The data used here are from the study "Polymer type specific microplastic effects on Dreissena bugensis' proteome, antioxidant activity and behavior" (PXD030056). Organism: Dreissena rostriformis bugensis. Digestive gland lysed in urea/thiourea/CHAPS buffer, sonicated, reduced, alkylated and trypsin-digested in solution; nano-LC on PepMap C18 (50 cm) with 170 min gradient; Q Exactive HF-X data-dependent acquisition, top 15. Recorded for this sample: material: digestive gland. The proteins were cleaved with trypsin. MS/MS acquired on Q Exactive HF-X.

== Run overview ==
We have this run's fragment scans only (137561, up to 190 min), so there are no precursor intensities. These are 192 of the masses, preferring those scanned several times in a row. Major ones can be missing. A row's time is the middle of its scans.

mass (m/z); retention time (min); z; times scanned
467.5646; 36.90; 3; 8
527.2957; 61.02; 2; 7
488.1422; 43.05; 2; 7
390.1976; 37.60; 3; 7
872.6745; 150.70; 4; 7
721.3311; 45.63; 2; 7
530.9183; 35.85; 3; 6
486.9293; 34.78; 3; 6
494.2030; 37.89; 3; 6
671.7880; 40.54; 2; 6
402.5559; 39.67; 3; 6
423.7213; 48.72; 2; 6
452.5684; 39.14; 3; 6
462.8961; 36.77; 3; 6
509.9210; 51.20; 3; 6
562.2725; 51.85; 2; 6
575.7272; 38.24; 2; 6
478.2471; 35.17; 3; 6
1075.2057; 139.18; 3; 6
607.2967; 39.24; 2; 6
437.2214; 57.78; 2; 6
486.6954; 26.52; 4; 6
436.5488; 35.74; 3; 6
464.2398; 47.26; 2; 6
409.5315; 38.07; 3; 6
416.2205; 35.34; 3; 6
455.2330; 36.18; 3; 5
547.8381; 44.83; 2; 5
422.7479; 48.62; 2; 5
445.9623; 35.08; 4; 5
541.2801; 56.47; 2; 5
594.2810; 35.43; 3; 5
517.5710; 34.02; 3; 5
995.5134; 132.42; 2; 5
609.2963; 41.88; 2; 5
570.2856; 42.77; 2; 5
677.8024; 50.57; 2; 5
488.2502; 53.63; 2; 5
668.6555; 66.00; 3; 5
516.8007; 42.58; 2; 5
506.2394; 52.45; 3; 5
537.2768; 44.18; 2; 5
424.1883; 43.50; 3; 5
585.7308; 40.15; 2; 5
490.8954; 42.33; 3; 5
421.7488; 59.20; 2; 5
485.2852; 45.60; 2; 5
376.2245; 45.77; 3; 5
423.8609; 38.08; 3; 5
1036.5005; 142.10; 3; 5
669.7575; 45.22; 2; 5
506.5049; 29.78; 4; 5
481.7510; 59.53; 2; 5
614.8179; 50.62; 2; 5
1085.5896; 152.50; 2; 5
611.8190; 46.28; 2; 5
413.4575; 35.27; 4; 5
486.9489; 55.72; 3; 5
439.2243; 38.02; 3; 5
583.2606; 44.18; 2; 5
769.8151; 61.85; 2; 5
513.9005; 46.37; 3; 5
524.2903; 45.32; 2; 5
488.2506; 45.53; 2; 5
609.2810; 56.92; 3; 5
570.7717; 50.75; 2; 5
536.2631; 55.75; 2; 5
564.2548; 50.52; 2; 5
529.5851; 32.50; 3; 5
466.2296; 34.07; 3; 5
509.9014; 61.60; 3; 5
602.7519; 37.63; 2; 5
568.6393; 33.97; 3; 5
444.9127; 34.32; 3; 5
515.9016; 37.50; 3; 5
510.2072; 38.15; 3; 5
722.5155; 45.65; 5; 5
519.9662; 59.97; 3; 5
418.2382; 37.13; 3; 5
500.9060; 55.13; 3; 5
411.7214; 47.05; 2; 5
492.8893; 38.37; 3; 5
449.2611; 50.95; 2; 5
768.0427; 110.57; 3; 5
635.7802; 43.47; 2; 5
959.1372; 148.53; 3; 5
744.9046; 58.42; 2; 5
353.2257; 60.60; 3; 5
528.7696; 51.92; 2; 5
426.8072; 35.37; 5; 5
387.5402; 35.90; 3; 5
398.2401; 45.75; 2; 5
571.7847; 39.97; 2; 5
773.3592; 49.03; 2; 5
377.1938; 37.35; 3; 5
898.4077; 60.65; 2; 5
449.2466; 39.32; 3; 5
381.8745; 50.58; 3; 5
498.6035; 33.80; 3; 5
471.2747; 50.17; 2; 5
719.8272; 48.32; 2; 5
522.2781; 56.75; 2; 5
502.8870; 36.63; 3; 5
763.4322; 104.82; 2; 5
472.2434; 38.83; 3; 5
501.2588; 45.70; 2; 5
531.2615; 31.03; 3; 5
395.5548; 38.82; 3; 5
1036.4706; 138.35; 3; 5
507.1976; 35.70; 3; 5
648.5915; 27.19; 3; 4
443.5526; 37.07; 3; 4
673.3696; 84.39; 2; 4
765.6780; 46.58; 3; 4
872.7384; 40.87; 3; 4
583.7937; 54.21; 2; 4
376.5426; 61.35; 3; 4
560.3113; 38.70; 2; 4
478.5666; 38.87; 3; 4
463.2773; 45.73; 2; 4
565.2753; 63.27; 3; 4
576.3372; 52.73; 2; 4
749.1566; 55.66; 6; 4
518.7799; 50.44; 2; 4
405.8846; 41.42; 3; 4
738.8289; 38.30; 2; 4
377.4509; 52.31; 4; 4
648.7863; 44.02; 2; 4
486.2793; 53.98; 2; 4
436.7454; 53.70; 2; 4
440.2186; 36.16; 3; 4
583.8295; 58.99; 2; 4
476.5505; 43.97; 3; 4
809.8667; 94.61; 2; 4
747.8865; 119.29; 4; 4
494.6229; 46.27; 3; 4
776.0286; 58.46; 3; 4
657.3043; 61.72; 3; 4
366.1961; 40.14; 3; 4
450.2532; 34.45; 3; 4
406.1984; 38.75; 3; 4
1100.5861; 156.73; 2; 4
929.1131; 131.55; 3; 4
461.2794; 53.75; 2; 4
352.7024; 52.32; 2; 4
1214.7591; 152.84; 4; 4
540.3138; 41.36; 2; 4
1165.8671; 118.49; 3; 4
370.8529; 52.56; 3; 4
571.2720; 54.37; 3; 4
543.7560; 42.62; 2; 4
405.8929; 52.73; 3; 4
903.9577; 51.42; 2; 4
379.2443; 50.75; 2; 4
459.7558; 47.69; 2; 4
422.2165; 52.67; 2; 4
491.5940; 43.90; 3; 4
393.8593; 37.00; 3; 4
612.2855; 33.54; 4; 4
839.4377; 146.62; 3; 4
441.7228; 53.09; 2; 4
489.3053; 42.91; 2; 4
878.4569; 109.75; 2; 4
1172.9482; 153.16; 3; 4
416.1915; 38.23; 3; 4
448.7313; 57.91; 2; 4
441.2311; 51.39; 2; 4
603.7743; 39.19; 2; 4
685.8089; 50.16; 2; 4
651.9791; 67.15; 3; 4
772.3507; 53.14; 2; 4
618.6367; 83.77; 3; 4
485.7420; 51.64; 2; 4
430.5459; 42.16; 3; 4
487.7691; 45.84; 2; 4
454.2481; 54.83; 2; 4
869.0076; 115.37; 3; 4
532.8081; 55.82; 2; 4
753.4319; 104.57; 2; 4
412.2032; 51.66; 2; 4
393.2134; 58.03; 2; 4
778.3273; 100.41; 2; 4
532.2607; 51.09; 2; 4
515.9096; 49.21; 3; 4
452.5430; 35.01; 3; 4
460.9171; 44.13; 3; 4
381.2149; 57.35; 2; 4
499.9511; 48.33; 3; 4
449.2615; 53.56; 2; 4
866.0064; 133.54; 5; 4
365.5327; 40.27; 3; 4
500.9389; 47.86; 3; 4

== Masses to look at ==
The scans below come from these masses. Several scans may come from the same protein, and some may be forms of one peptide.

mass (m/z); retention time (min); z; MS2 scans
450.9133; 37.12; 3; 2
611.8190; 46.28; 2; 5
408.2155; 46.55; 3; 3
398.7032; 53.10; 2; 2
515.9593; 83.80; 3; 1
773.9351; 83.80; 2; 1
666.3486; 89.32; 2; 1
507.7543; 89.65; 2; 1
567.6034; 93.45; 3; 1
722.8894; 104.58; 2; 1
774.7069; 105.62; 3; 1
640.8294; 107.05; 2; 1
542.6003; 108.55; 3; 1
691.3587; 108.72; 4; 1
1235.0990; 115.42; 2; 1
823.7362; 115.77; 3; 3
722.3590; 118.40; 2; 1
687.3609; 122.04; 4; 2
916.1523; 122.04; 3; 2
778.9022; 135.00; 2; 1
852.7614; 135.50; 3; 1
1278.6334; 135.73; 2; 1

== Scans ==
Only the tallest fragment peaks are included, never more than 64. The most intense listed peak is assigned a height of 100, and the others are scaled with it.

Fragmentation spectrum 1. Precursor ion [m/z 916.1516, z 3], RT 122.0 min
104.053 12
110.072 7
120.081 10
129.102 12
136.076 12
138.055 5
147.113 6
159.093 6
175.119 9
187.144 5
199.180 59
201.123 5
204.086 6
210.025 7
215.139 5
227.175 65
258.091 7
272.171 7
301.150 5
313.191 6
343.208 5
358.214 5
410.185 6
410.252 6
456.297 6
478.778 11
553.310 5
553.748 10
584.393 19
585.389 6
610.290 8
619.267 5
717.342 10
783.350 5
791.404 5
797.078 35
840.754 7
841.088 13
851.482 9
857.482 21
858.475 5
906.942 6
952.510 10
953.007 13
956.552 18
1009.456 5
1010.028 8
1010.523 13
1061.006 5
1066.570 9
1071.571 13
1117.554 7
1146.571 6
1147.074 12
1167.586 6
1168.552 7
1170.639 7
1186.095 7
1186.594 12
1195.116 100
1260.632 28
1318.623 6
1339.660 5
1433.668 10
Best hit: LIMPC[Carbamidomethyl]LDSDRIYVVDVGTDKLAPR (99%)
Explained peaks:
| m/z | ion |
|---|---|
| 1195.116 | y21++ |
| 227.175 | b2 |
| 199.180 | a2 |
| 797.078 | y21+++ |
| 1260.632 | y22++ |
| 857.482 | y8 |
| 584.393 | y5 |
| 956.552 | y9 |
| 953.007 | y17++ iso1 |
| 841.088 | y22+++ iso1 |
| 1071.571 | y10 |
| 1010.523 | y18++ iso1 |
| 1147.074 | y20++ iso1 |
| 1186.594 | y21-NH3++ |
| 104.053 | Imm-M |
| 136.076 | Imm-Y |
| 478.778 | y9++ |
| 952.510 | y17++ |
| 175.119 | y1 |
| 851.482 | y15++ |
| 1066.570 | y19++ |
| 1010.028 | y18++ |
| 1170.639 | y11 |
| 1186.095 | y21-H2O++ |
| 272.171 | y2 |
| 258.091 | internal-PC[Carbamidomethyl] |
| 840.754 | y22+++ |
| 1146.571 | y20++ |
| 456.297 | y4 |
| 343.208 | y3 |
| 358.214 | b3 |

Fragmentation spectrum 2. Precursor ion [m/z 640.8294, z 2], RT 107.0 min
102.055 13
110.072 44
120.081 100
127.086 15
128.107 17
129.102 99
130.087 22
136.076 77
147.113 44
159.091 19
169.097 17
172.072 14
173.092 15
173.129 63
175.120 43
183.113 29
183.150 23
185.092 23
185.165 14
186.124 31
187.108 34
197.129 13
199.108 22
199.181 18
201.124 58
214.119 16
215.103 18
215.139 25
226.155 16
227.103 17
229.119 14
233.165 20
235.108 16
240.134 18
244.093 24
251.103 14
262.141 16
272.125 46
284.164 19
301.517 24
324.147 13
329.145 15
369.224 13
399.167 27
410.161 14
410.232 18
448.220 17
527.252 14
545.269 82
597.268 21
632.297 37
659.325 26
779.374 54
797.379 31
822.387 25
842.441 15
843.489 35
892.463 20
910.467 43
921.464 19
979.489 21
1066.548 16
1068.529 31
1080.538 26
Best hit: VTTSLFSPWDK (99%)
Explained peaks:
| m/z | ion |
|---|---|
| 120.081 | Imm-F |
| 129.102 | y1-H2O |
| 545.269 | y4 |
| 173.129 | a2 |
| 201.124 | b2 |
| 779.374 | y6 |
| 147.113 | y1 |
| 183.113 | b2-H2O |
| 399.167 | internal-PWD |
| 1080.538 | y9 |
| 130.087 | y1-NH3 |
| 979.489 | y8 |
| 892.463 | y7 |
| 159.091 | Imm-W |
| 284.164 | b3-H2O |
| 448.220 | y3 |
| 262.141 | y2 |

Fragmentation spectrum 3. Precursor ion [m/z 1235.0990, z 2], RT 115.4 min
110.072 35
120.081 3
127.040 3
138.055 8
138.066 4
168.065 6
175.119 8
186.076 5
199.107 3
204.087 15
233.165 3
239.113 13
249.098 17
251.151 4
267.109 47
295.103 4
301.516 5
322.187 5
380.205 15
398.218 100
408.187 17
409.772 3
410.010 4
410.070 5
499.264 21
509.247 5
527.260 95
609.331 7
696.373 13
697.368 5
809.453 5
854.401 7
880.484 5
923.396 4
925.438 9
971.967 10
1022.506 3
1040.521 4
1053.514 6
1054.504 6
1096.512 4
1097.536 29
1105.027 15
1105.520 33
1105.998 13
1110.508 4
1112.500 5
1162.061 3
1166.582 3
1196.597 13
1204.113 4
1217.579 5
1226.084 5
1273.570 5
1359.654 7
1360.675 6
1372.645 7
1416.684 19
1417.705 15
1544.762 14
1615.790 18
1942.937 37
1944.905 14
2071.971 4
Best hit: FLHEPTEAQGYVGC[Carbamidomethyl]ALSSTVFR (99%)
Explained peaks:
| m/z | ion |
|---|---|
| 398.218 | b3 |
| 527.260 | b4 |
| 267.109 | internal-HE |
| 1942.937 | y18 |
| 110.072 | Imm-H |
| 1105.520 | y20++ iso1 |
| 1097.536 | y10 |
| 499.264 | a4 |
| 1416.684 | y13 |
| 1615.790 | y15 |
| 249.098 | internal-HE-H2O |
| 1105.027 | y20++ |
| 380.205 | b3-H2O |
| 1544.762 | y14 |
| 239.113 | internal-HE-CO |
| 696.373 | y6 |
| 1196.597 | y11 |
| 971.967 | y18++ |
| 925.438 | b8 |
| 175.119 | y1 |
| 1372.645 | b12 |
| 1359.654 | y12 |
| 854.401 | b7 |
| 609.331 | y5 |
| 1053.514 | b9 |
| 1226.084 | p-H2O++ |
| 1273.570 | b11 |
| 322.187 | y2 |
| 880.484 | y8 |
| 809.453 | y7 |
| 509.247 | b4-H2O |
| 1040.521 | y9 |
| 251.151 | internal-LH |
| 2071.971 | y19 |
| 1096.512 | y20-NH3++ |
| 1110.508 | b10 |
| 1022.506 | y9-H2O |
| 120.081 | Imm-F |
| 233.165 | a2 |
| 199.107 | internal-PT |

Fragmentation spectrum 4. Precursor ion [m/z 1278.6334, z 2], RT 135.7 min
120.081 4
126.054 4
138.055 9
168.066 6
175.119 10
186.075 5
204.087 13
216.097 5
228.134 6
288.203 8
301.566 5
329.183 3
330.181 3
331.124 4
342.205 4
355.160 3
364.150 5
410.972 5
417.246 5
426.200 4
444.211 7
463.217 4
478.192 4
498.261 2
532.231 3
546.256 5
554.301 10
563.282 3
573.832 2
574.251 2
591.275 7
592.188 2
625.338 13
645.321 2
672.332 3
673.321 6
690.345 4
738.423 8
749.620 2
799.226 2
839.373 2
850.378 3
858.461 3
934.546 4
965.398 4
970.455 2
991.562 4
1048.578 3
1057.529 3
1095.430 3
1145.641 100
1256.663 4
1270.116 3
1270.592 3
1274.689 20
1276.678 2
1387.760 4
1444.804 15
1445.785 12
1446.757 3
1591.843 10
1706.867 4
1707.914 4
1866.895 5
Best hit: LNTDFVC[Carbamidomethyl]DFGLEPGGPVLAHEIR (99%)
Explained peaks:
| m/z | ion |
|---|---|
| 1145.641 | y11 |
| 1274.689 | y12 |
| 1444.804 | y14 |
| 625.338 | y5 |
| 1591.843 | y15 |
| 554.301 | y4 |
| 175.119 | y1 |
| 738.423 | y6 |
| 288.203 | y2 |
| 444.211 | b4 |
| 591.275 | b5 |
| 673.321 | b6-NH3 |
| 228.134 | b2 |
| 364.150 | internal-TDF |
| 417.246 | y3 |
| 216.097 | internal-NT |
| 1866.895 | y17 |
| 1706.867 | y16 |
| 1387.760 | y13 |
| 331.124 | internal-NTD |
| 120.081 | Imm-F |
| 934.546 | y8 |
| 965.398 | b8 |
| 1256.663 | y12-H2O |
| 463.217 | internal-TDFV |
| 426.200 | b4-H2O |
| 991.562 | y9 |
| 478.192 | internal-NTDF |
| 690.345 | b6 |
| 1048.578 | y10 |
| 1095.430 | b9-NH3 |
| 329.183 | b3 |
| 850.378 | b7 |
| 672.332 | b6-H2O |
| 1270.116 | p-NH3++ |
| 563.282 | a5 |
| 574.251 | b5-NH3 |

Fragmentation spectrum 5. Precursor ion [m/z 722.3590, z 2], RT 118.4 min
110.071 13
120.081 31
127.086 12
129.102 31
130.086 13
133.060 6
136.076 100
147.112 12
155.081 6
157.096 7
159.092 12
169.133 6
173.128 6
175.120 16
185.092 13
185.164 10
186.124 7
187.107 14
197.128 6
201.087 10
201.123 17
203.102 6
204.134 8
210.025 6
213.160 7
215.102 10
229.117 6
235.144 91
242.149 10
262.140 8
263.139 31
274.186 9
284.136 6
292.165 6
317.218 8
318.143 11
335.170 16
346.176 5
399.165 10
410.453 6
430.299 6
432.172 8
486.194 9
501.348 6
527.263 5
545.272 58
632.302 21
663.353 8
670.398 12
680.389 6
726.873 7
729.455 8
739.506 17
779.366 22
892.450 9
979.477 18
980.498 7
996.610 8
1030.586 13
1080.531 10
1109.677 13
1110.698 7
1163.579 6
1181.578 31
Against scan 2, the neutral mass is about 163.06 Da heavier. Recurring here: that scan's y1, y2, y4, y6, y7, y8 and y9.
Best hit: YVTTSLFSPWDK (99%)
Explained peaks:
| m/z | ion |
|---|---|
| 136.076 | Imm-Y |
| 235.144 | a2 |
| 545.272 | y4 |
| 1181.578 | y10 |
| 129.102 | y1-H2O |
| 120.081 | Imm-F |
| 263.139 | b2 |
| 779.366 | y6 |
| 632.302 | y5 |
| 979.477 | y8 |
| 201.123 | internal-VT |
| 185.092 | internal-SP |
| 130.086 | y1-NH3 |
| 147.112 | y1 |
| 159.092 | Imm-W |
| 1080.531 | y9 |
| 399.165 | internal-PWD |
| 892.450 | y7 |
| 486.194 | internal-SPWD |
| 262.140 | y2 |
| 157.096 | internal-SP-CO |
| 284.136 | internal-PW |
| 203.102 | internal-TT |
| 173.128 | internal-VT-CO |
| 1163.579 | y10-H2O |
| 346.176 | b3-H2O |
| 527.263 | y4-H2O |

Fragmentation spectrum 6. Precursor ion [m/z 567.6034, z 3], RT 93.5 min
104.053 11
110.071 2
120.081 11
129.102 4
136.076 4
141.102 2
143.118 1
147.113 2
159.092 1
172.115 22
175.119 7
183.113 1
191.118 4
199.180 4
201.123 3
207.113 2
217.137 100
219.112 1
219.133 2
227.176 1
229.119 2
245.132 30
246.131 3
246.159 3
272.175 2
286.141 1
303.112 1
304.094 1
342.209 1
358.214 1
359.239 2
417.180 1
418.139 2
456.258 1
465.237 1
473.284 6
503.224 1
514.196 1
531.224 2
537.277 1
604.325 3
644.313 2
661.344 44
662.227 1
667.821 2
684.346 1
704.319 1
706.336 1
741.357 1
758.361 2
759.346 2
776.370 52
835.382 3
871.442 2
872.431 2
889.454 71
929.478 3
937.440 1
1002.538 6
Best hit: AFFSGFNPKDVEEGR at M+1 (40%)
Explained peaks:
| m/z | ion |
|---|---|
| 120.081 | Imm-F |
| 175.119 | y1 |
| 191.118 | a2 |
| 929.478 | y8 |
| 667.821 | y12++ |
| 286.141 | y5-H2O++ |
| 741.357 | y13++ |
| 219.112 | b2 |
| 465.237 | y8++ |
| 704.319 | y6 |

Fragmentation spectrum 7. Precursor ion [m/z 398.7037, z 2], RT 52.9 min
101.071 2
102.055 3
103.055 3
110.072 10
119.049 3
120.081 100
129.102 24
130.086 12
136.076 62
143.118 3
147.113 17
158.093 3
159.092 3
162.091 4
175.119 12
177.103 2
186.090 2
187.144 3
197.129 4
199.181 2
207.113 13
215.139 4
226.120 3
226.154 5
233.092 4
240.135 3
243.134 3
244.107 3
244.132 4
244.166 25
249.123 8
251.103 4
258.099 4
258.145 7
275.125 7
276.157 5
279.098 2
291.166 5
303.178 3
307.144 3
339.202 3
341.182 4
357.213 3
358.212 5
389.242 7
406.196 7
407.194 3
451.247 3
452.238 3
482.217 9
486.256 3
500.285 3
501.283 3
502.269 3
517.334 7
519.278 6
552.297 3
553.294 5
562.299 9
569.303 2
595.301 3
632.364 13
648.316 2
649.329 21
Best hit: FSGFNPK (99%)
Explained peaks:
| m/z | ion |
|---|---|
| 120.081 | Imm-F |
| 244.166 | y2 |
| 129.102 | y1-H2O |
| 649.329 | y6 |
| 147.113 | y1 |
| 207.113 | a2 |
| 130.086 | y1-NH3 |
| 562.299 | y5 |
| 226.154 | y2-H2O |
| 358.212 | y3 |
| 341.182 | y3-NH3 |

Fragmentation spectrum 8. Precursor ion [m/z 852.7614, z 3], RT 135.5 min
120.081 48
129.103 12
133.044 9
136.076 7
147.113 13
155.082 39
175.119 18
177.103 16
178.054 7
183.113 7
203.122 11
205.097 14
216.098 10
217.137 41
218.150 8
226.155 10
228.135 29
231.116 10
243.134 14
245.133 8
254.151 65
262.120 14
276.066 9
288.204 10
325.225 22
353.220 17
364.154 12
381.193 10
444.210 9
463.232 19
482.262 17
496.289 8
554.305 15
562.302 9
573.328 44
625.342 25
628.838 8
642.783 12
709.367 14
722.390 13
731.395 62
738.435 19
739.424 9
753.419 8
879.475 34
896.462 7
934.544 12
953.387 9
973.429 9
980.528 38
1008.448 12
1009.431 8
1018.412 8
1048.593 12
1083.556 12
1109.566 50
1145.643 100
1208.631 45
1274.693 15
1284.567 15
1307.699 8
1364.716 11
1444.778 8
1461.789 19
The same neutral mass as scan 4, at another charge and at about the same time. The peaks in common include scan 4's y4, y5, y6, y8, y10, y11, y12 and y14.
Best hit: LNTDFVC[Carbamidomethyl]DFGLEPGGPVLAHEIR (90%)
Explained peaks:
| m/z | ion |
|---|---|
| 1145.643 | y11 |
| 254.151 | internal-GPV |
| 120.081 | Imm-F |
| 573.328 | y11++ |
| 228.135 | b2 |
| 625.342 | y5 |
| 738.435 | y6 |
| 175.119 | y1 |
| 554.305 | y4 |
| 1274.693 | y12 |
| 364.154 | internal-TDF |
| 1048.593 | y10 |
| 934.544 | y8 |
| 288.204 | y2 |
| 444.210 | b4 |
| 133.044 | Imm-C(cam) |
| 496.289 | y9++ |
| 628.838 | y12-H2O++ |
| 1444.778 | y14 |
Likely co-fragmented peptide: MIPGVVETGLFVNMAK (2+, m/z 853.46): y1 147.113, y2 218.150, b2 245.133, y4 463.232, y5 562.302, y8 879.475, y9 980.528, y10 1109.566, y11 1208.631, y12 1307.699, y14 1461.789

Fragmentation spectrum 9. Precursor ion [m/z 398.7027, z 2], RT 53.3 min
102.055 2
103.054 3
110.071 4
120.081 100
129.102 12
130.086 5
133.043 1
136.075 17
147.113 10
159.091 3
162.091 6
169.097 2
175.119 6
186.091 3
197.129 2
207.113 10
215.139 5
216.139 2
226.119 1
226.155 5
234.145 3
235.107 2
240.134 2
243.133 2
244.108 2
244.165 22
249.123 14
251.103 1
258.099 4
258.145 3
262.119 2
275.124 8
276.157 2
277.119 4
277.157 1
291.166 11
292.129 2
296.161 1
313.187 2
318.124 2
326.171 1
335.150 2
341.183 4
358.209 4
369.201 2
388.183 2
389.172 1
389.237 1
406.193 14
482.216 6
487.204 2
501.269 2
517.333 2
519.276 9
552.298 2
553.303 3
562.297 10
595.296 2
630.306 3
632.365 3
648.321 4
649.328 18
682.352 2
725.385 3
Same precursor as scan 7 and at about the same time. Recurring here: that scan's y1, y2, y3, y5 and y6.
Best hit: FSGFNPK (99%)
Explained peaks:
| m/z | ion |
|---|---|
| 120.081 | Imm-F |
| 244.165 | y2 |
| 649.328 | y6 |
| 129.102 | y1-H2O |
| 562.297 | y5 |
| 207.113 | a2 |
| 147.113 | y1 |
| 130.086 | y1-NH3 |
| 226.155 | y2-H2O |
| 358.209 | y3 |
| 341.183 | y3-NH3 |
| 235.107 | b2 |
| 292.129 | b3 |
| 262.119 | internal-FN |

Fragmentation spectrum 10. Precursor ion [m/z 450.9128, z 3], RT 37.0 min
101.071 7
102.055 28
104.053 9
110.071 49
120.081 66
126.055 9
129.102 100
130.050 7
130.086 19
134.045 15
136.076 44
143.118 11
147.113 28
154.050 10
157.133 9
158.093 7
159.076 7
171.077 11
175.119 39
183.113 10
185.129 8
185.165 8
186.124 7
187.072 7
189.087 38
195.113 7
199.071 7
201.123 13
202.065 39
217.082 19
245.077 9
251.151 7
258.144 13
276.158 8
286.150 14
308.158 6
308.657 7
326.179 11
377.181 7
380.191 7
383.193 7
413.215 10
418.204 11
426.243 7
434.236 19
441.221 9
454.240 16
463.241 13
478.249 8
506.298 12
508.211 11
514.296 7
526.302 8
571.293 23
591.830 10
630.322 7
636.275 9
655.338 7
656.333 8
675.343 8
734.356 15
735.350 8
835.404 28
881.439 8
Best hit: KIVEPEELHEK (90%)
Explained peaks:
| m/z | ion |
|---|---|
| 129.102 | y1-H2O |
| 110.071 | Imm-H |
| 102.055 | Imm-E |
| 147.113 | y1 |
| 130.086 | y1-NH3 |
| 258.144 | y2-H2O |
| 413.215 | y3 |
| 441.221 | y7++ |
| 276.158 | y2 |
| 526.302 | y4 |
| 881.439 | y7 |
| 655.338 | y5 |

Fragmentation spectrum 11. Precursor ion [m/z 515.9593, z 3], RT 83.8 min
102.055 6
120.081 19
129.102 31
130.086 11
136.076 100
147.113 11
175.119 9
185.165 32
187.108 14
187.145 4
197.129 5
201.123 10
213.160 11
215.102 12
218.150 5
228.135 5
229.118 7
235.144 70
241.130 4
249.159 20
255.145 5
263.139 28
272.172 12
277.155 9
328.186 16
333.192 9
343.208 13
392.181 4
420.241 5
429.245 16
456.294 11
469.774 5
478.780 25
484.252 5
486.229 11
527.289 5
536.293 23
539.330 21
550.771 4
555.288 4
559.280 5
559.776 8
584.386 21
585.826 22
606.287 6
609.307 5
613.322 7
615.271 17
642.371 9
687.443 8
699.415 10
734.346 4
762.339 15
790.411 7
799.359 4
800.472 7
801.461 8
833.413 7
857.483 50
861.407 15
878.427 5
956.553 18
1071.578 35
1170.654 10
Against scan 1, the neutral mass is about 1200.58 Da lighter. Shared peaks include scan 1's y3, y4, y5, y8, y9, y9++, y10 and y11.
Best hit: IYVVDVGTDKLAPR (99%)
Explained peaks:
| m/z | ion |
|---|---|
| 136.076 | Imm-Y |
| 235.144 | internal-YV-CO |
| 857.483 | y8 |
| 1071.578 | y10 |
| 263.139 | internal-YV |
| 478.780 | y9++ |
| 536.293 | y10++ |
| 585.826 | y11++ |
| 584.386 | y5 |
| 249.159 | a2 |
| 956.553 | y9 |
| 429.245 | y8++ |
| 187.108 | internal-VD-CO |
| 343.208 | y3 |
| 215.102 | internal-VD |
| 272.172 | y2 |
| 456.294 | y4 |
| 699.415 | y6 |
| 1170.654 | y11 |
| 175.119 | y1 |
| 277.155 | b2 |
| 469.774 | y9-H2O++ |
| 527.289 | y10-H2O++ |
| 420.241 | y8-H2O++ |
| 255.145 | y2-NH3 |
Likely co-fragmented peptide: RVDDEFVKEVLAK (3+, m/z 516.62): y1 147.113, y2 218.150, b4 486.229, b5 615.271, y6 687.443, b6 762.339, b7 861.407

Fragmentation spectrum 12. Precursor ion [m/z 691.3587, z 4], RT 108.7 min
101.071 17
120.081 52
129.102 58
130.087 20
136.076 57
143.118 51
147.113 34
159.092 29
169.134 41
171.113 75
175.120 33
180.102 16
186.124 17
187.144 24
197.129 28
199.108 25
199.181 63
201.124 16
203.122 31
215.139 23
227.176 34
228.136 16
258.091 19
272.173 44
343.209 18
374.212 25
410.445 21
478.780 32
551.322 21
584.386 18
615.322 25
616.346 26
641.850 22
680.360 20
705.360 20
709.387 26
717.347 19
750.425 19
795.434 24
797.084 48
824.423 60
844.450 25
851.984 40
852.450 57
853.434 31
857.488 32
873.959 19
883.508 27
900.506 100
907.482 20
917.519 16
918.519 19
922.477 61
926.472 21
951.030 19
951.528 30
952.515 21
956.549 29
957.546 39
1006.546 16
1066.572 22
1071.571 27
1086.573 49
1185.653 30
Against scan 1, this peptide measures about 15.97 Da heavier. The peaks in common include that scan's y5, y8, y9, y9++, y10, y17++, y19++ and y21+++.
Best hit: LIM[Oxidation]PC[Carbamidomethyl]LDSDRIYVVDVGTDKLAPR (90%)
Explained peaks:
| m/z | ion |
|---|---|
| 199.181 | a2 |
| 136.076 | Imm-Y |
| 797.084 | y21+++ |
| 272.173 | y2 |
| 227.176 | b2 |
| 175.120 | y1 |
| 478.780 | y9++ |
| 857.488 | y8 |
| 956.549 | y9 |
| 1071.571 | y10 |
| 374.212 | b3 |
| 1066.572 | y19++ |
| 952.515 | y17++ |
| 343.209 | y3 |
| 584.386 | y5 |

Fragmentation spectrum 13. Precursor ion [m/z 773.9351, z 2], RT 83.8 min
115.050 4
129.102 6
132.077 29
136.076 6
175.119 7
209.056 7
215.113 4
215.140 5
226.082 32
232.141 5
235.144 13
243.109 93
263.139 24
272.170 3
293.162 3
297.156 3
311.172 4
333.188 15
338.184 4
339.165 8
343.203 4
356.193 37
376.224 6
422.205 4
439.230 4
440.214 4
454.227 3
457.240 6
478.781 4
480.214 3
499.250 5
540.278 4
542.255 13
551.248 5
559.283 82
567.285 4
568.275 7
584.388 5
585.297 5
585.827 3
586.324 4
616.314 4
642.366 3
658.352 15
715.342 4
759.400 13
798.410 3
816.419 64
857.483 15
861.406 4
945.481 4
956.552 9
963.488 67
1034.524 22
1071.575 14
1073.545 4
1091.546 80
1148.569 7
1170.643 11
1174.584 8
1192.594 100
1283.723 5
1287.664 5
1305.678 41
Best hit: IYVVDVGTDKLAPR at M+1 (90%)
Explained peaks:
| m/z | ion |
|---|---|
| 857.483 | y8 |
| 1071.575 | y10 |
| 1170.643 | y11 |
| 956.552 | y9 |
| 175.119 | y1 |
| 376.224 | b3 |
| 136.076 | Imm-Y |
| 584.388 | y5 |
| 343.203 | y3 |
| 1073.545 | b10-NH3 |
| 586.324 | y11++ iso1 |
| 478.781 | y9++ |
| 272.170 | y2 |
| 585.827 | y11++ |

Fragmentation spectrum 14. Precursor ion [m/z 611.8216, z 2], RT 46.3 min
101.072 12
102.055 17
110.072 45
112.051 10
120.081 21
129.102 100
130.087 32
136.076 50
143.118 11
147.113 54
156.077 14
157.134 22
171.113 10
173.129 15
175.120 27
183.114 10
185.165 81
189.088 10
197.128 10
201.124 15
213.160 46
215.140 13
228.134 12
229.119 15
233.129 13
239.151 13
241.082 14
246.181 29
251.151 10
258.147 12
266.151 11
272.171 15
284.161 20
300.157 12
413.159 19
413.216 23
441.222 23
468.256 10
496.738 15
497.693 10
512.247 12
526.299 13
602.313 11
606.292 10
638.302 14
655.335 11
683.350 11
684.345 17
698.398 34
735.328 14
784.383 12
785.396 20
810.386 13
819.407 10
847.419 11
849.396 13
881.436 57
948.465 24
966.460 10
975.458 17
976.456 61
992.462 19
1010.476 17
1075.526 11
Against scan 10, the neutral mass is about 128.09 Da lighter. Recurring here: that scan's y1, y3, y4, y5, y7 and y7++.
Best hit: IVEPEELHEK (99%)
Explained peaks:
| m/z | ion |
|---|---|
| 129.102 | y1-H2O |
| 185.165 | a2 |
| 881.436 | y7 |
| 147.113 | y1 |
| 213.160 | b2 |
| 110.072 | Imm-H |
| 130.087 | y1-NH3 |
| 413.216 | y3 |
| 441.222 | y7++ |
| 992.462 | y8-H2O |
| 1010.476 | y8 |
| 102.055 | Imm-E |
| 496.738 | y8-H2O++ |
| 735.328 | internal-PEELHE |
| 526.299 | y4 |
| 258.147 | y2-H2O |
| 784.383 | y6 |
| 655.335 | y5 |
| 606.292 | internal-PEELH |

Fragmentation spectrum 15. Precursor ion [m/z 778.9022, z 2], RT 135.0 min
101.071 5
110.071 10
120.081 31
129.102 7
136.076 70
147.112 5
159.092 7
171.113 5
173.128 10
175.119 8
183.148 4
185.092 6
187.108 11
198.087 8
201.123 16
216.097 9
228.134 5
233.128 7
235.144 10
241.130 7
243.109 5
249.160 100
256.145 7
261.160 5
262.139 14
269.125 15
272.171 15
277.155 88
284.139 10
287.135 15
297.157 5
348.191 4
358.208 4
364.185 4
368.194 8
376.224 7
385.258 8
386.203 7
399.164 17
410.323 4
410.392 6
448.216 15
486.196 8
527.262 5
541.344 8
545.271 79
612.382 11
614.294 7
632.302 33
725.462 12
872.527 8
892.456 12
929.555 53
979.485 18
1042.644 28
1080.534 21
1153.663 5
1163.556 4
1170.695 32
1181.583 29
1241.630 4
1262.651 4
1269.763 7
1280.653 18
Relative to scan 5, this peptide measures about 113.09 Da heavier. Shared peaks include that scan's y1, y2, y4, y5, y7, y8, y9 and y10. Moved by the same mass: scan 5's b2 to 376.224 (b3 here).
Best hit: LYVTTSLFSPWDK (99%)
Explained peaks:
| m/z | ion |
|---|---|
| 249.160 | a2 |
| 277.155 | b2 |
| 545.271 | y4 |
| 136.076 | Imm-Y |
| 632.302 | y5 |
| 120.081 | Imm-F |
| 1181.583 | y10 |
| 1080.534 | y9 |
| 979.485 | y8 |
| 1280.653 | y11 |
| 399.164 | internal-PWD |
| 201.123 | internal-VT |
| 448.216 | y3 |
| 262.139 | y2 |
| 892.456 | y7 |
| 284.139 | internal-PW |
| 173.128 | internal-VT-CO |
| 486.196 | internal-SPWD |
| 159.092 | Imm-W |
| 129.102 | y1-H2O |
| 614.294 | y5-H2O |
| 376.224 | b3 |
| 256.145 | internal-PW-CO |
| 185.092 | internal-SP |
| 527.262 | y4-H2O |
| 147.112 | y1 |
| 261.160 | internal-LF |
| 358.208 | b3-H2O |
| 364.185 | internal-YVT |
| 348.191 | internal-SLF |
| 1262.651 | y11-H2O |
Likely co-fragmented peptide: GGTAVQLGFIAGVIPR (2+, m/z 778.45): y1 175.119, b3 216.097, y2 272.171, b4 287.135, y3 385.258, b5 386.203, y5 541.344, y6 612.382, y7 725.462, y9 929.555, y10 1042.644, y11 1170.695, y12 1269.763

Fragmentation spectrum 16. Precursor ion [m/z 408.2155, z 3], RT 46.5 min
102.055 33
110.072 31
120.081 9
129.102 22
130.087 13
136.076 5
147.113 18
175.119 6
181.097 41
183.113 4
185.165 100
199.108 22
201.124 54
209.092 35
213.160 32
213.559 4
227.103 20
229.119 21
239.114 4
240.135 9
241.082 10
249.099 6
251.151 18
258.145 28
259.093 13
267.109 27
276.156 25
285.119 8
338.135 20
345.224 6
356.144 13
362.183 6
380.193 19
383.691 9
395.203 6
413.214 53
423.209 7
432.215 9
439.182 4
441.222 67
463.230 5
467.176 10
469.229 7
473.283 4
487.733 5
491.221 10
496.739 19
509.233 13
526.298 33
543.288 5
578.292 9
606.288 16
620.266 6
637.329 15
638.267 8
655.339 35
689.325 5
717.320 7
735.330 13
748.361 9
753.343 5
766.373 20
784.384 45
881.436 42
The same neutral mass as scan 14, in a different charge state and at about the same time. The peaks in common include that scan's b2, y1, y3, y4, y5, y6, y7 and y7++.
Best hit: IVEPEELHEK (99%)
Explained peaks:
| m/z | ion |
|---|---|
| 185.165 | a2 |
| 441.222 | y7++ |
| 201.124 | internal-VE-CO |
| 413.214 | y3 |
| 784.384 | y6 |
| 881.436 | y7 |
| 209.092 | internal-EP-H2O |
| 655.339 | y5 |
| 102.055 | Imm-E |
| 526.298 | y4 |
| 213.160 | b2 |
| 110.072 | Imm-H |
| 258.145 | y2-H2O |
| 267.109 | internal-HE |
| 276.156 | y2 |
| 129.102 | y1-H2O |
| 199.108 | internal-EP-CO |
| 229.119 | internal-VE |
| 766.373 | y6-H2O |
| 338.135 | internal-EPE-H2O |
| 227.103 | internal-EP |
| 496.739 | y8-H2O++ |
| 380.193 | internal-ELH |
| 251.151 | internal-LH |
| 147.113 | y1 |
| 606.288 | internal-PEELH |
| 637.329 | y5-H2O |
| 509.233 | internal-EELH |
| 259.093 | internal-EE |
| 735.330 | internal-PEELHE |
| 356.144 | internal-EPE |
| 130.087 | y1-NH3 |
| 241.082 | internal-EE-H2O |
| 383.691 | y6-H2O++ |
| 432.215 | y7-H2O++ |
| 469.229 | internal-PEEL |
| 395.203 | y3-H2O |
| 362.183 | internal-ELH-H2O |
| 249.099 | internal-HE-H2O |
| 239.114 | internal-HE-CO |

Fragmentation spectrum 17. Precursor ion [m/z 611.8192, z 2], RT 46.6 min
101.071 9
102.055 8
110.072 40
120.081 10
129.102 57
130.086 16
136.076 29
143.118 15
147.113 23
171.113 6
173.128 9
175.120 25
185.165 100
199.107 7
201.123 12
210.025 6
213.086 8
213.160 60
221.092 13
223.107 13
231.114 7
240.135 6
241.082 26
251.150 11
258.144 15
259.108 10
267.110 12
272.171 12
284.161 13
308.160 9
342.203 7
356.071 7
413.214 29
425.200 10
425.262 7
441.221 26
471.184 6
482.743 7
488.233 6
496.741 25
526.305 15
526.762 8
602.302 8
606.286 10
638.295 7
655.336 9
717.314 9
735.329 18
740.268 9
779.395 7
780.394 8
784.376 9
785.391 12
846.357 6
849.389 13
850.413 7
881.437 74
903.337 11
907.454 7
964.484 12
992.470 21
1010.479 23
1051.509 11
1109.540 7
Same neutral mass as scan 16, in a different charge state and at about the same time. Shared peaks include scan 16's b2, y1, y3, y4, y5, y6, y7 and y7++.
Best hit: IVEPEELHEK (99%)
Explained peaks:
| m/z | ion |
|---|---|
| 185.165 | a2 |
| 881.437 | y7 |
| 213.160 | b2 |
| 129.102 | y1-H2O |
| 110.072 | Imm-H |
| 413.214 | y3 |
| 441.221 | y7++ |
| 496.741 | y8-H2O++ |
| 1010.479 | y8 |
| 147.113 | y1 |
| 992.470 | y8-H2O |
| 735.329 | internal-PEELHE |
| 130.086 | y1-NH3 |
| 526.305 | y4 |
| 258.144 | y2-H2O |
| 267.110 | internal-HE |
| 251.150 | internal-LH |
| 606.286 | internal-PEELH |
| 655.336 | y5 |
| 784.376 | y6 |
| 102.055 | Imm-E |
| 1109.540 | y9 |
| 342.203 | b3 |

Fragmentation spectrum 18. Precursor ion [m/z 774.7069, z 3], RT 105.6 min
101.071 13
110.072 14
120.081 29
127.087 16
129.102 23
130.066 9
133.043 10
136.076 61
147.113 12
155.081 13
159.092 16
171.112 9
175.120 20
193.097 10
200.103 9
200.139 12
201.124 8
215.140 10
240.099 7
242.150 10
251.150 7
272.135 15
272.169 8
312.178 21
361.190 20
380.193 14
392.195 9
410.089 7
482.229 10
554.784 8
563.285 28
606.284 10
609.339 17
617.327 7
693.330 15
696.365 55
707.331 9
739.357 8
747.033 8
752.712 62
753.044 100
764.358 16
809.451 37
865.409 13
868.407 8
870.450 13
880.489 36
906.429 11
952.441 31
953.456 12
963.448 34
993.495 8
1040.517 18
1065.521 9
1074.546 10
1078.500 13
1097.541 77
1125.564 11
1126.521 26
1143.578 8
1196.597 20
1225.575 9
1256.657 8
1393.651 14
Relative to scan 3, the neutral mass is about 147.08 Da lighter. Recurring here: that scan's y1, y5, y6, y7, y8, y9, y10 and y11. Moved by the same mass: that scan's b7 to 707.331 (b6 here), b9 to 906.429 (b8 here), b12 to 1225.575 (b11 here).
Best hit: LHEPTEAQGYVGC[Carbamidomethyl]ALSSTVFR (99%)
Explained peaks:
| m/z | ion |
|---|---|
| 1097.541 | y10 |
| 136.076 | Imm-Y |
| 696.365 | y6 |
| 809.451 | y7 |
| 880.489 | y8 |
| 963.448 | b9 |
| 120.081 | Imm-F |
| 1126.521 | b10 |
| 175.120 | y1 |
| 1196.597 | y11 |
| 1040.517 | y9 |
| 609.339 | y5 |
| 764.358 | y14-NH3++ |
| 110.072 | Imm-H |
| 380.193 | b3 |
| 101.071 | Imm-Q |
| 906.429 | b8 |
| 133.043 | Imm-C(cam) |
| 482.229 | b9++ |
| 200.103 | internal-AQ |
| 707.331 | b6 |
| 1225.575 | b11 |
| 201.124 | internal-LS |
| 251.150 | b2 |

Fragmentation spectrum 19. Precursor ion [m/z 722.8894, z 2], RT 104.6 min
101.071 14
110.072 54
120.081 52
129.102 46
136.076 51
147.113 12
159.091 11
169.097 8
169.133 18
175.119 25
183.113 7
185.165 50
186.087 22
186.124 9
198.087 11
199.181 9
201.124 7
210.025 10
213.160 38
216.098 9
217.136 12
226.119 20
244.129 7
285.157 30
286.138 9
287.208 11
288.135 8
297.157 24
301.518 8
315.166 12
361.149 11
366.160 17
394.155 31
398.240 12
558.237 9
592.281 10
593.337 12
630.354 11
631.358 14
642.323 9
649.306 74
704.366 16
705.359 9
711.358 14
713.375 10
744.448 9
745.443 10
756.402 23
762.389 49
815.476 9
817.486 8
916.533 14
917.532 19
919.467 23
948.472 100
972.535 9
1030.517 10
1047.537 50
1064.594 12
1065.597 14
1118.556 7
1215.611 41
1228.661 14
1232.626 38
Best hit: LVGQVWLGGSIC[Carbamidomethyl]R (99%)
Explained peaks:
| m/z | ion |
|---|---|
| 948.472 | y8 |
| 649.306 | y6 |
| 185.165 | a2 |
| 1047.537 | y9 |
| 762.389 | y7 |
| 1215.611 | y11-NH3 |
| 213.160 | b2 |
| 1232.626 | y11 |
| 285.157 | internal-VGQ |
| 175.119 | y1 |
| 101.071 | Imm-Q |
| 398.240 | b4 |
| 315.166 | internal-LGGS |
| 159.091 | Imm-W |
| 592.281 | y5 |
| 1030.517 | y9-NH3 |

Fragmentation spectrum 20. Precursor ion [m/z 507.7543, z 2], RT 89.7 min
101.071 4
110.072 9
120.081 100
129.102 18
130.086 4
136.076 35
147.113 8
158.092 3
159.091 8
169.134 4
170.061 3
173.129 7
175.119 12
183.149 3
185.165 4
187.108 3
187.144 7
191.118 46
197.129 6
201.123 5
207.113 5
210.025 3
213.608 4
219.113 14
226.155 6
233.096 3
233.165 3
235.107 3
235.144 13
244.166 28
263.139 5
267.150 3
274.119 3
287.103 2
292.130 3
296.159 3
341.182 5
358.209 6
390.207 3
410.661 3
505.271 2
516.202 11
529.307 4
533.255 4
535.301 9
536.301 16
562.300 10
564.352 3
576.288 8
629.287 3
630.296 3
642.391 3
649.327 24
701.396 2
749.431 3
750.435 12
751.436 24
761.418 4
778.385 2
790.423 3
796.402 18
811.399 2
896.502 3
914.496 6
Relative to scan 7, the neutral mass is about 218.10 Da heavier. Recurring here: scan 7's y1, y2, y3, y5 and y6.
Best hit: AFFSGFNPK (99%)
Explained peaks:
| m/z | ion |
|---|---|
| 120.081 | Imm-F |
| 191.118 | a2 |
| 244.166 | y2 |
| 649.327 | y6 |
| 796.402 | y7 |
| 129.102 | y1-H2O |
| 219.113 | b2 |
| 562.300 | y5 |
| 147.113 | y1 |
| 226.155 | y2-H2O |
| 358.209 | y3 |
| 341.182 | y3-NH3 |
| 207.113 | internal-FS-CO |
| 130.086 | y1-NH3 |
| 274.119 | internal-FSG-H2O |
| 235.107 | internal-FS |
| 292.130 | internal-FSG |
| 778.385 | y7-H2O |
| 505.271 | y4 |

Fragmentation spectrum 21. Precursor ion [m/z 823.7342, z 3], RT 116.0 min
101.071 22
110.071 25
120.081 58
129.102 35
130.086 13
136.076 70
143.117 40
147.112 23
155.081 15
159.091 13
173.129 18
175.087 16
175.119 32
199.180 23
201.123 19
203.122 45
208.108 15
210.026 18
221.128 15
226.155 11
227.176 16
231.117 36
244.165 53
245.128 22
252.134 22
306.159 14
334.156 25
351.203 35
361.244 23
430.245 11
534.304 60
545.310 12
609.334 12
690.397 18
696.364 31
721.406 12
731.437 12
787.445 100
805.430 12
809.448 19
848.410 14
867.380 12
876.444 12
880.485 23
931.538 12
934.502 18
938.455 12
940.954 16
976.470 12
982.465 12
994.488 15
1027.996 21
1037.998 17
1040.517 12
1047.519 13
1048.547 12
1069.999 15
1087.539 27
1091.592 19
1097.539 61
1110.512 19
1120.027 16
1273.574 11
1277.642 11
Same neutral mass as scan 3, in a different charge state. Shared peaks include that scan's b11, y1, y5, y6, y7, y8, y9 and y10.
Best hit: FLHEPTEAQGYVGC[Carbamidomethyl]ALSSTVFR (90%)
Explained peaks:
| m/z | ion |
|---|---|
| 136.076 | Imm-Y |
| 1097.539 | y10 |
| 120.081 | Imm-F |
| 175.119 | y1 |
| 696.364 | y6 |
| 110.071 | Imm-H |
| 880.485 | y8 |
| 101.071 | Imm-Q |
| 1110.512 | b10 |
| 809.448 | y7 |
| 609.334 | y5 |
| 1040.517 | y9 |
| 1273.574 | b11 |

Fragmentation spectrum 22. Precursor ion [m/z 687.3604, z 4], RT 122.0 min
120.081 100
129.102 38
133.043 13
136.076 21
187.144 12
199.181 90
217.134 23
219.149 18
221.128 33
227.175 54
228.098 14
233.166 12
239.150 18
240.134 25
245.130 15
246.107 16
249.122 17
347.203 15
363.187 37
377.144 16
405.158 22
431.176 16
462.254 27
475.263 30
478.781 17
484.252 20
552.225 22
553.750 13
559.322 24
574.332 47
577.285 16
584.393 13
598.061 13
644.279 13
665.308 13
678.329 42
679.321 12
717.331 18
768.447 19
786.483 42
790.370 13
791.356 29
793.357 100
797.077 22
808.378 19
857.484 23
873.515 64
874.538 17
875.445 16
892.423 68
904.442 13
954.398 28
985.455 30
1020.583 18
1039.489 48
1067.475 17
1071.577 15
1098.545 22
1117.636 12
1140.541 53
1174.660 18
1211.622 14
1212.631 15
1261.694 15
The same neutral mass as scan 1, in a different charge state and at about the same time. The peaks in common include that scan's b2, y5, y8, y9++, y10 and y21+++.
Best hit: LIMPC[Carbamidomethyl]LDSDRIYVVDVGTDKLAPR (90%)
Explained peaks:
| m/z | ion |
|---|---|
| 199.181 | a2 |
| 227.175 | b2 |
| 857.484 | y8 |
| 797.077 | y21+++ |
| 136.076 | Imm-Y |
| 478.781 | y9++ |
| 1071.577 | y10 |
| 584.393 | y5 |
| 598.061 | y21++++ |
| 133.043 | Imm-C(cam) |
Likely co-fragmented peptide: SGTIFDNILITDDVAHAEK (3+, m/z 687.02): b3 246.107, y4 484.252, y9 985.455, y10 1098.545, y11 1211.622

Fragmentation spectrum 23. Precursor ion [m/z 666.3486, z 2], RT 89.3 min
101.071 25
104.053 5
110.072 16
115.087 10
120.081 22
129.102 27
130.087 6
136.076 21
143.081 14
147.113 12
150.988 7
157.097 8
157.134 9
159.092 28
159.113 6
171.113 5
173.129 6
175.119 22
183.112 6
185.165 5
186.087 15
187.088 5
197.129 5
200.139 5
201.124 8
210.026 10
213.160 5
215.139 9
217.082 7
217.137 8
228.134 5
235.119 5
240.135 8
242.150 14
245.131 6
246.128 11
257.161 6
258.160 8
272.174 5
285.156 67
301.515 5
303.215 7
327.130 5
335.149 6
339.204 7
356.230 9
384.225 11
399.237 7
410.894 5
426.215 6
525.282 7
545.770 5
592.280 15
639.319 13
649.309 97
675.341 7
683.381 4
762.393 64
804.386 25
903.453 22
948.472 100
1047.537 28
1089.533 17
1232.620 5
Against scan 19, the neutral mass is about 113.08 Da lighter. Shared peaks include that scan's y1, y6, y7, y8, y9 and y11. Shifted by that mass: scan 19's b4 to 285.156 (b3 here).
Best hit: VGQVWLGGSIC[Carbamidomethyl]R (99%)
Explained peaks:
| m/z | ion |
|---|---|
| 948.472 | y8 |
| 649.309 | y6 |
| 285.156 | b3 |
| 762.393 | y7 |
| 159.092 | Imm-W |
| 1047.537 | y9 |
| 129.102 | a2 |
| 101.071 | Imm-Q |
| 175.119 | y1 |
| 186.087 | internal-GQ |
| 384.225 | b4 |
| 356.230 | a4 |
| 157.097 | b2 |
| 201.124 | internal-SI |
| 399.237 | internal-VWL |
| 257.161 | a3 |
| 183.112 | internal-SI-H2O |
| 173.129 | internal-SI-CO |
| 335.149 | y2 |
| 228.134 | internal-QV |
| 171.113 | internal-LG |
| 200.139 | internal-QV-CO |
| 1232.620 | y11 |

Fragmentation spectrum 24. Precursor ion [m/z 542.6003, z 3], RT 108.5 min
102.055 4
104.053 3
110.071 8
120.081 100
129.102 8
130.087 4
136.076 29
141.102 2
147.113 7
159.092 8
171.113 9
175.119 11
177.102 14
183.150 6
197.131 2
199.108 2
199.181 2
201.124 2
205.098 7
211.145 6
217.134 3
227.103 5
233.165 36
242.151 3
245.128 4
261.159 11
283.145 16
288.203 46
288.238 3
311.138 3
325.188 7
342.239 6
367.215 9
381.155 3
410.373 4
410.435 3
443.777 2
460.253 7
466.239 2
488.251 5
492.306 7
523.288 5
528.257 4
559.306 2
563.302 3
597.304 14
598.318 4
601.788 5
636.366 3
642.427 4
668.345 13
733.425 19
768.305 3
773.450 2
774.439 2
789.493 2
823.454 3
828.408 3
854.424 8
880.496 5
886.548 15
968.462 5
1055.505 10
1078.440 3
Best hit: FLYFSNWAHGD[Methyl]VR (65%) / FLYFSNWAHGDVR[Methyl] (15%)
Explained peaks, taking the likeliest candidate:
| m/z | ion |
|---|---|
| 120.081 | Imm-F |
| 233.165 | a2 |
| 136.076 | Imm-Y |
| 283.145 | internal-YF-CO |
| 597.304 | y5 |
| 668.345 | y6 |
| 175.119 | y1 |
| 261.159 | b2 |
| 1055.505 | y9 |
| 854.424 | y7 |
| 110.071 | Imm-H |
| 159.092 | Imm-W |
| 460.253 | y4 |
| 968.462 | y8 |
| 601.788 | y10++ |
| 528.257 | y9++ |
| 311.138 | internal-YF |

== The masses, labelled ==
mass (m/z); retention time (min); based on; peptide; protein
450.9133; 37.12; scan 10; KIVEPEELHEK; Methanethiol oxidase (A0A9D4GA85)
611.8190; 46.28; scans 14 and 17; IVEPEELHEK; Methanethiol oxidase (A0A9D4GA85)
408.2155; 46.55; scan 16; IVEPEELHEK; Methanethiol oxidase (A0A9D4GA85)
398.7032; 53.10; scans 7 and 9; FSGFNPK; Methanethiol oxidase (A0A9D4GA85)
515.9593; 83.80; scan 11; IYVVDVGTDKLAPR; Methanethiol oxidase (A0A9D4GA85)
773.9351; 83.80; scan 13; IYVVDVGTDKLAPR at M+1; Methanethiol oxidase (A0A9D4GA85)
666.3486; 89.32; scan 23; VGQVWLGGSIC[Carbamidomethyl]R; Methanethiol oxidase (A0A9D4GA85)
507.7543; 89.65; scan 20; AFFSGFNPK; Methanethiol oxidase (A0A9D4GA85)
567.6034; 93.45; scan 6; AFFSGFNPKDVEEGR at M+1 (only a guess); Methanethiol oxidase (A0A9D4GA85), if the peptide is right
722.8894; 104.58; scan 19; LVGQVWLGGSIC[Carbamidomethyl]R; Methanethiol oxidase (A0A9D4GA85)
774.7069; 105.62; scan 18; LHEPTEAQGYVGC[Carbamidomethyl]ALSSTVFR; Methanethiol oxidase (A0A9D4GA85)
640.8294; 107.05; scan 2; VTTSLFSPWDK; Methanethiol oxidase (A0A9D4GA85)
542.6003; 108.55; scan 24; FLYFSNWAHGD[Methyl]VR (uncertain); Methanethiol oxidase (A0A9D4GA85), if the peptide is right
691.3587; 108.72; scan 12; LIM[Oxidation]PC[Carbamidomethyl]LDSDRIYVVDVGTDKLAPR; Methanethiol oxidase (A0A9D4GA85)
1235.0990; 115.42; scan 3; FLHEPTEAQGYVGC[Carbamidomethyl]ALSSTVFR; Methanethiol oxidase (A0A9D4GA85)
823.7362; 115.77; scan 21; FLHEPTEAQGYVGC[Carbamidomethyl]ALSSTVFR; Methanethiol oxidase (A0A9D4GA85)
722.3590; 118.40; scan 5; YVTTSLFSPWDK; Methanethiol oxidase (A0A9D4GA85)
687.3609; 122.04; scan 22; LIMPC[Carbamidomethyl]LDSDRIYVVDVGTDKLAPR; Methanethiol oxidase (A0A9D4GA85)
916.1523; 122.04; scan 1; LIMPC[Carbamidomethyl]LDSDRIYVVDVGTDKLAPR; Methanethiol oxidase (A0A9D4GA85)
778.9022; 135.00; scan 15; LYVTTSLFSPWDK; Methanethiol oxidase (A0A9D4GA85)
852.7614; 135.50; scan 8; LNTDFVC[Carbamidomethyl]DFGLEPGGPVLAHEIR; Methanethiol oxidase (A0A9D4GA85)
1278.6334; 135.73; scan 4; LNTDFVC[Carbamidomethyl]DFGLEPGGPVLAHEIR; Methanethiol oxidase (A0A9D4GA85)

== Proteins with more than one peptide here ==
- Scans 1, 2, 3, 4, 5, 7, 8, 9, 10, 11, 12, 13, 14, 15, 16, 17, 18, 19, 20, 21, 22 and 23: 14 peptides of Methanethiol oxidase (DPMN_140321, A0A9D4GA85, Dreissena polymorpha). These scans cover residues 93-116, 119-129, 207-215, 254-275, 344-356, 398-410 and 437-459 of its 482 residues. Scans 6 and 24 may belong here too.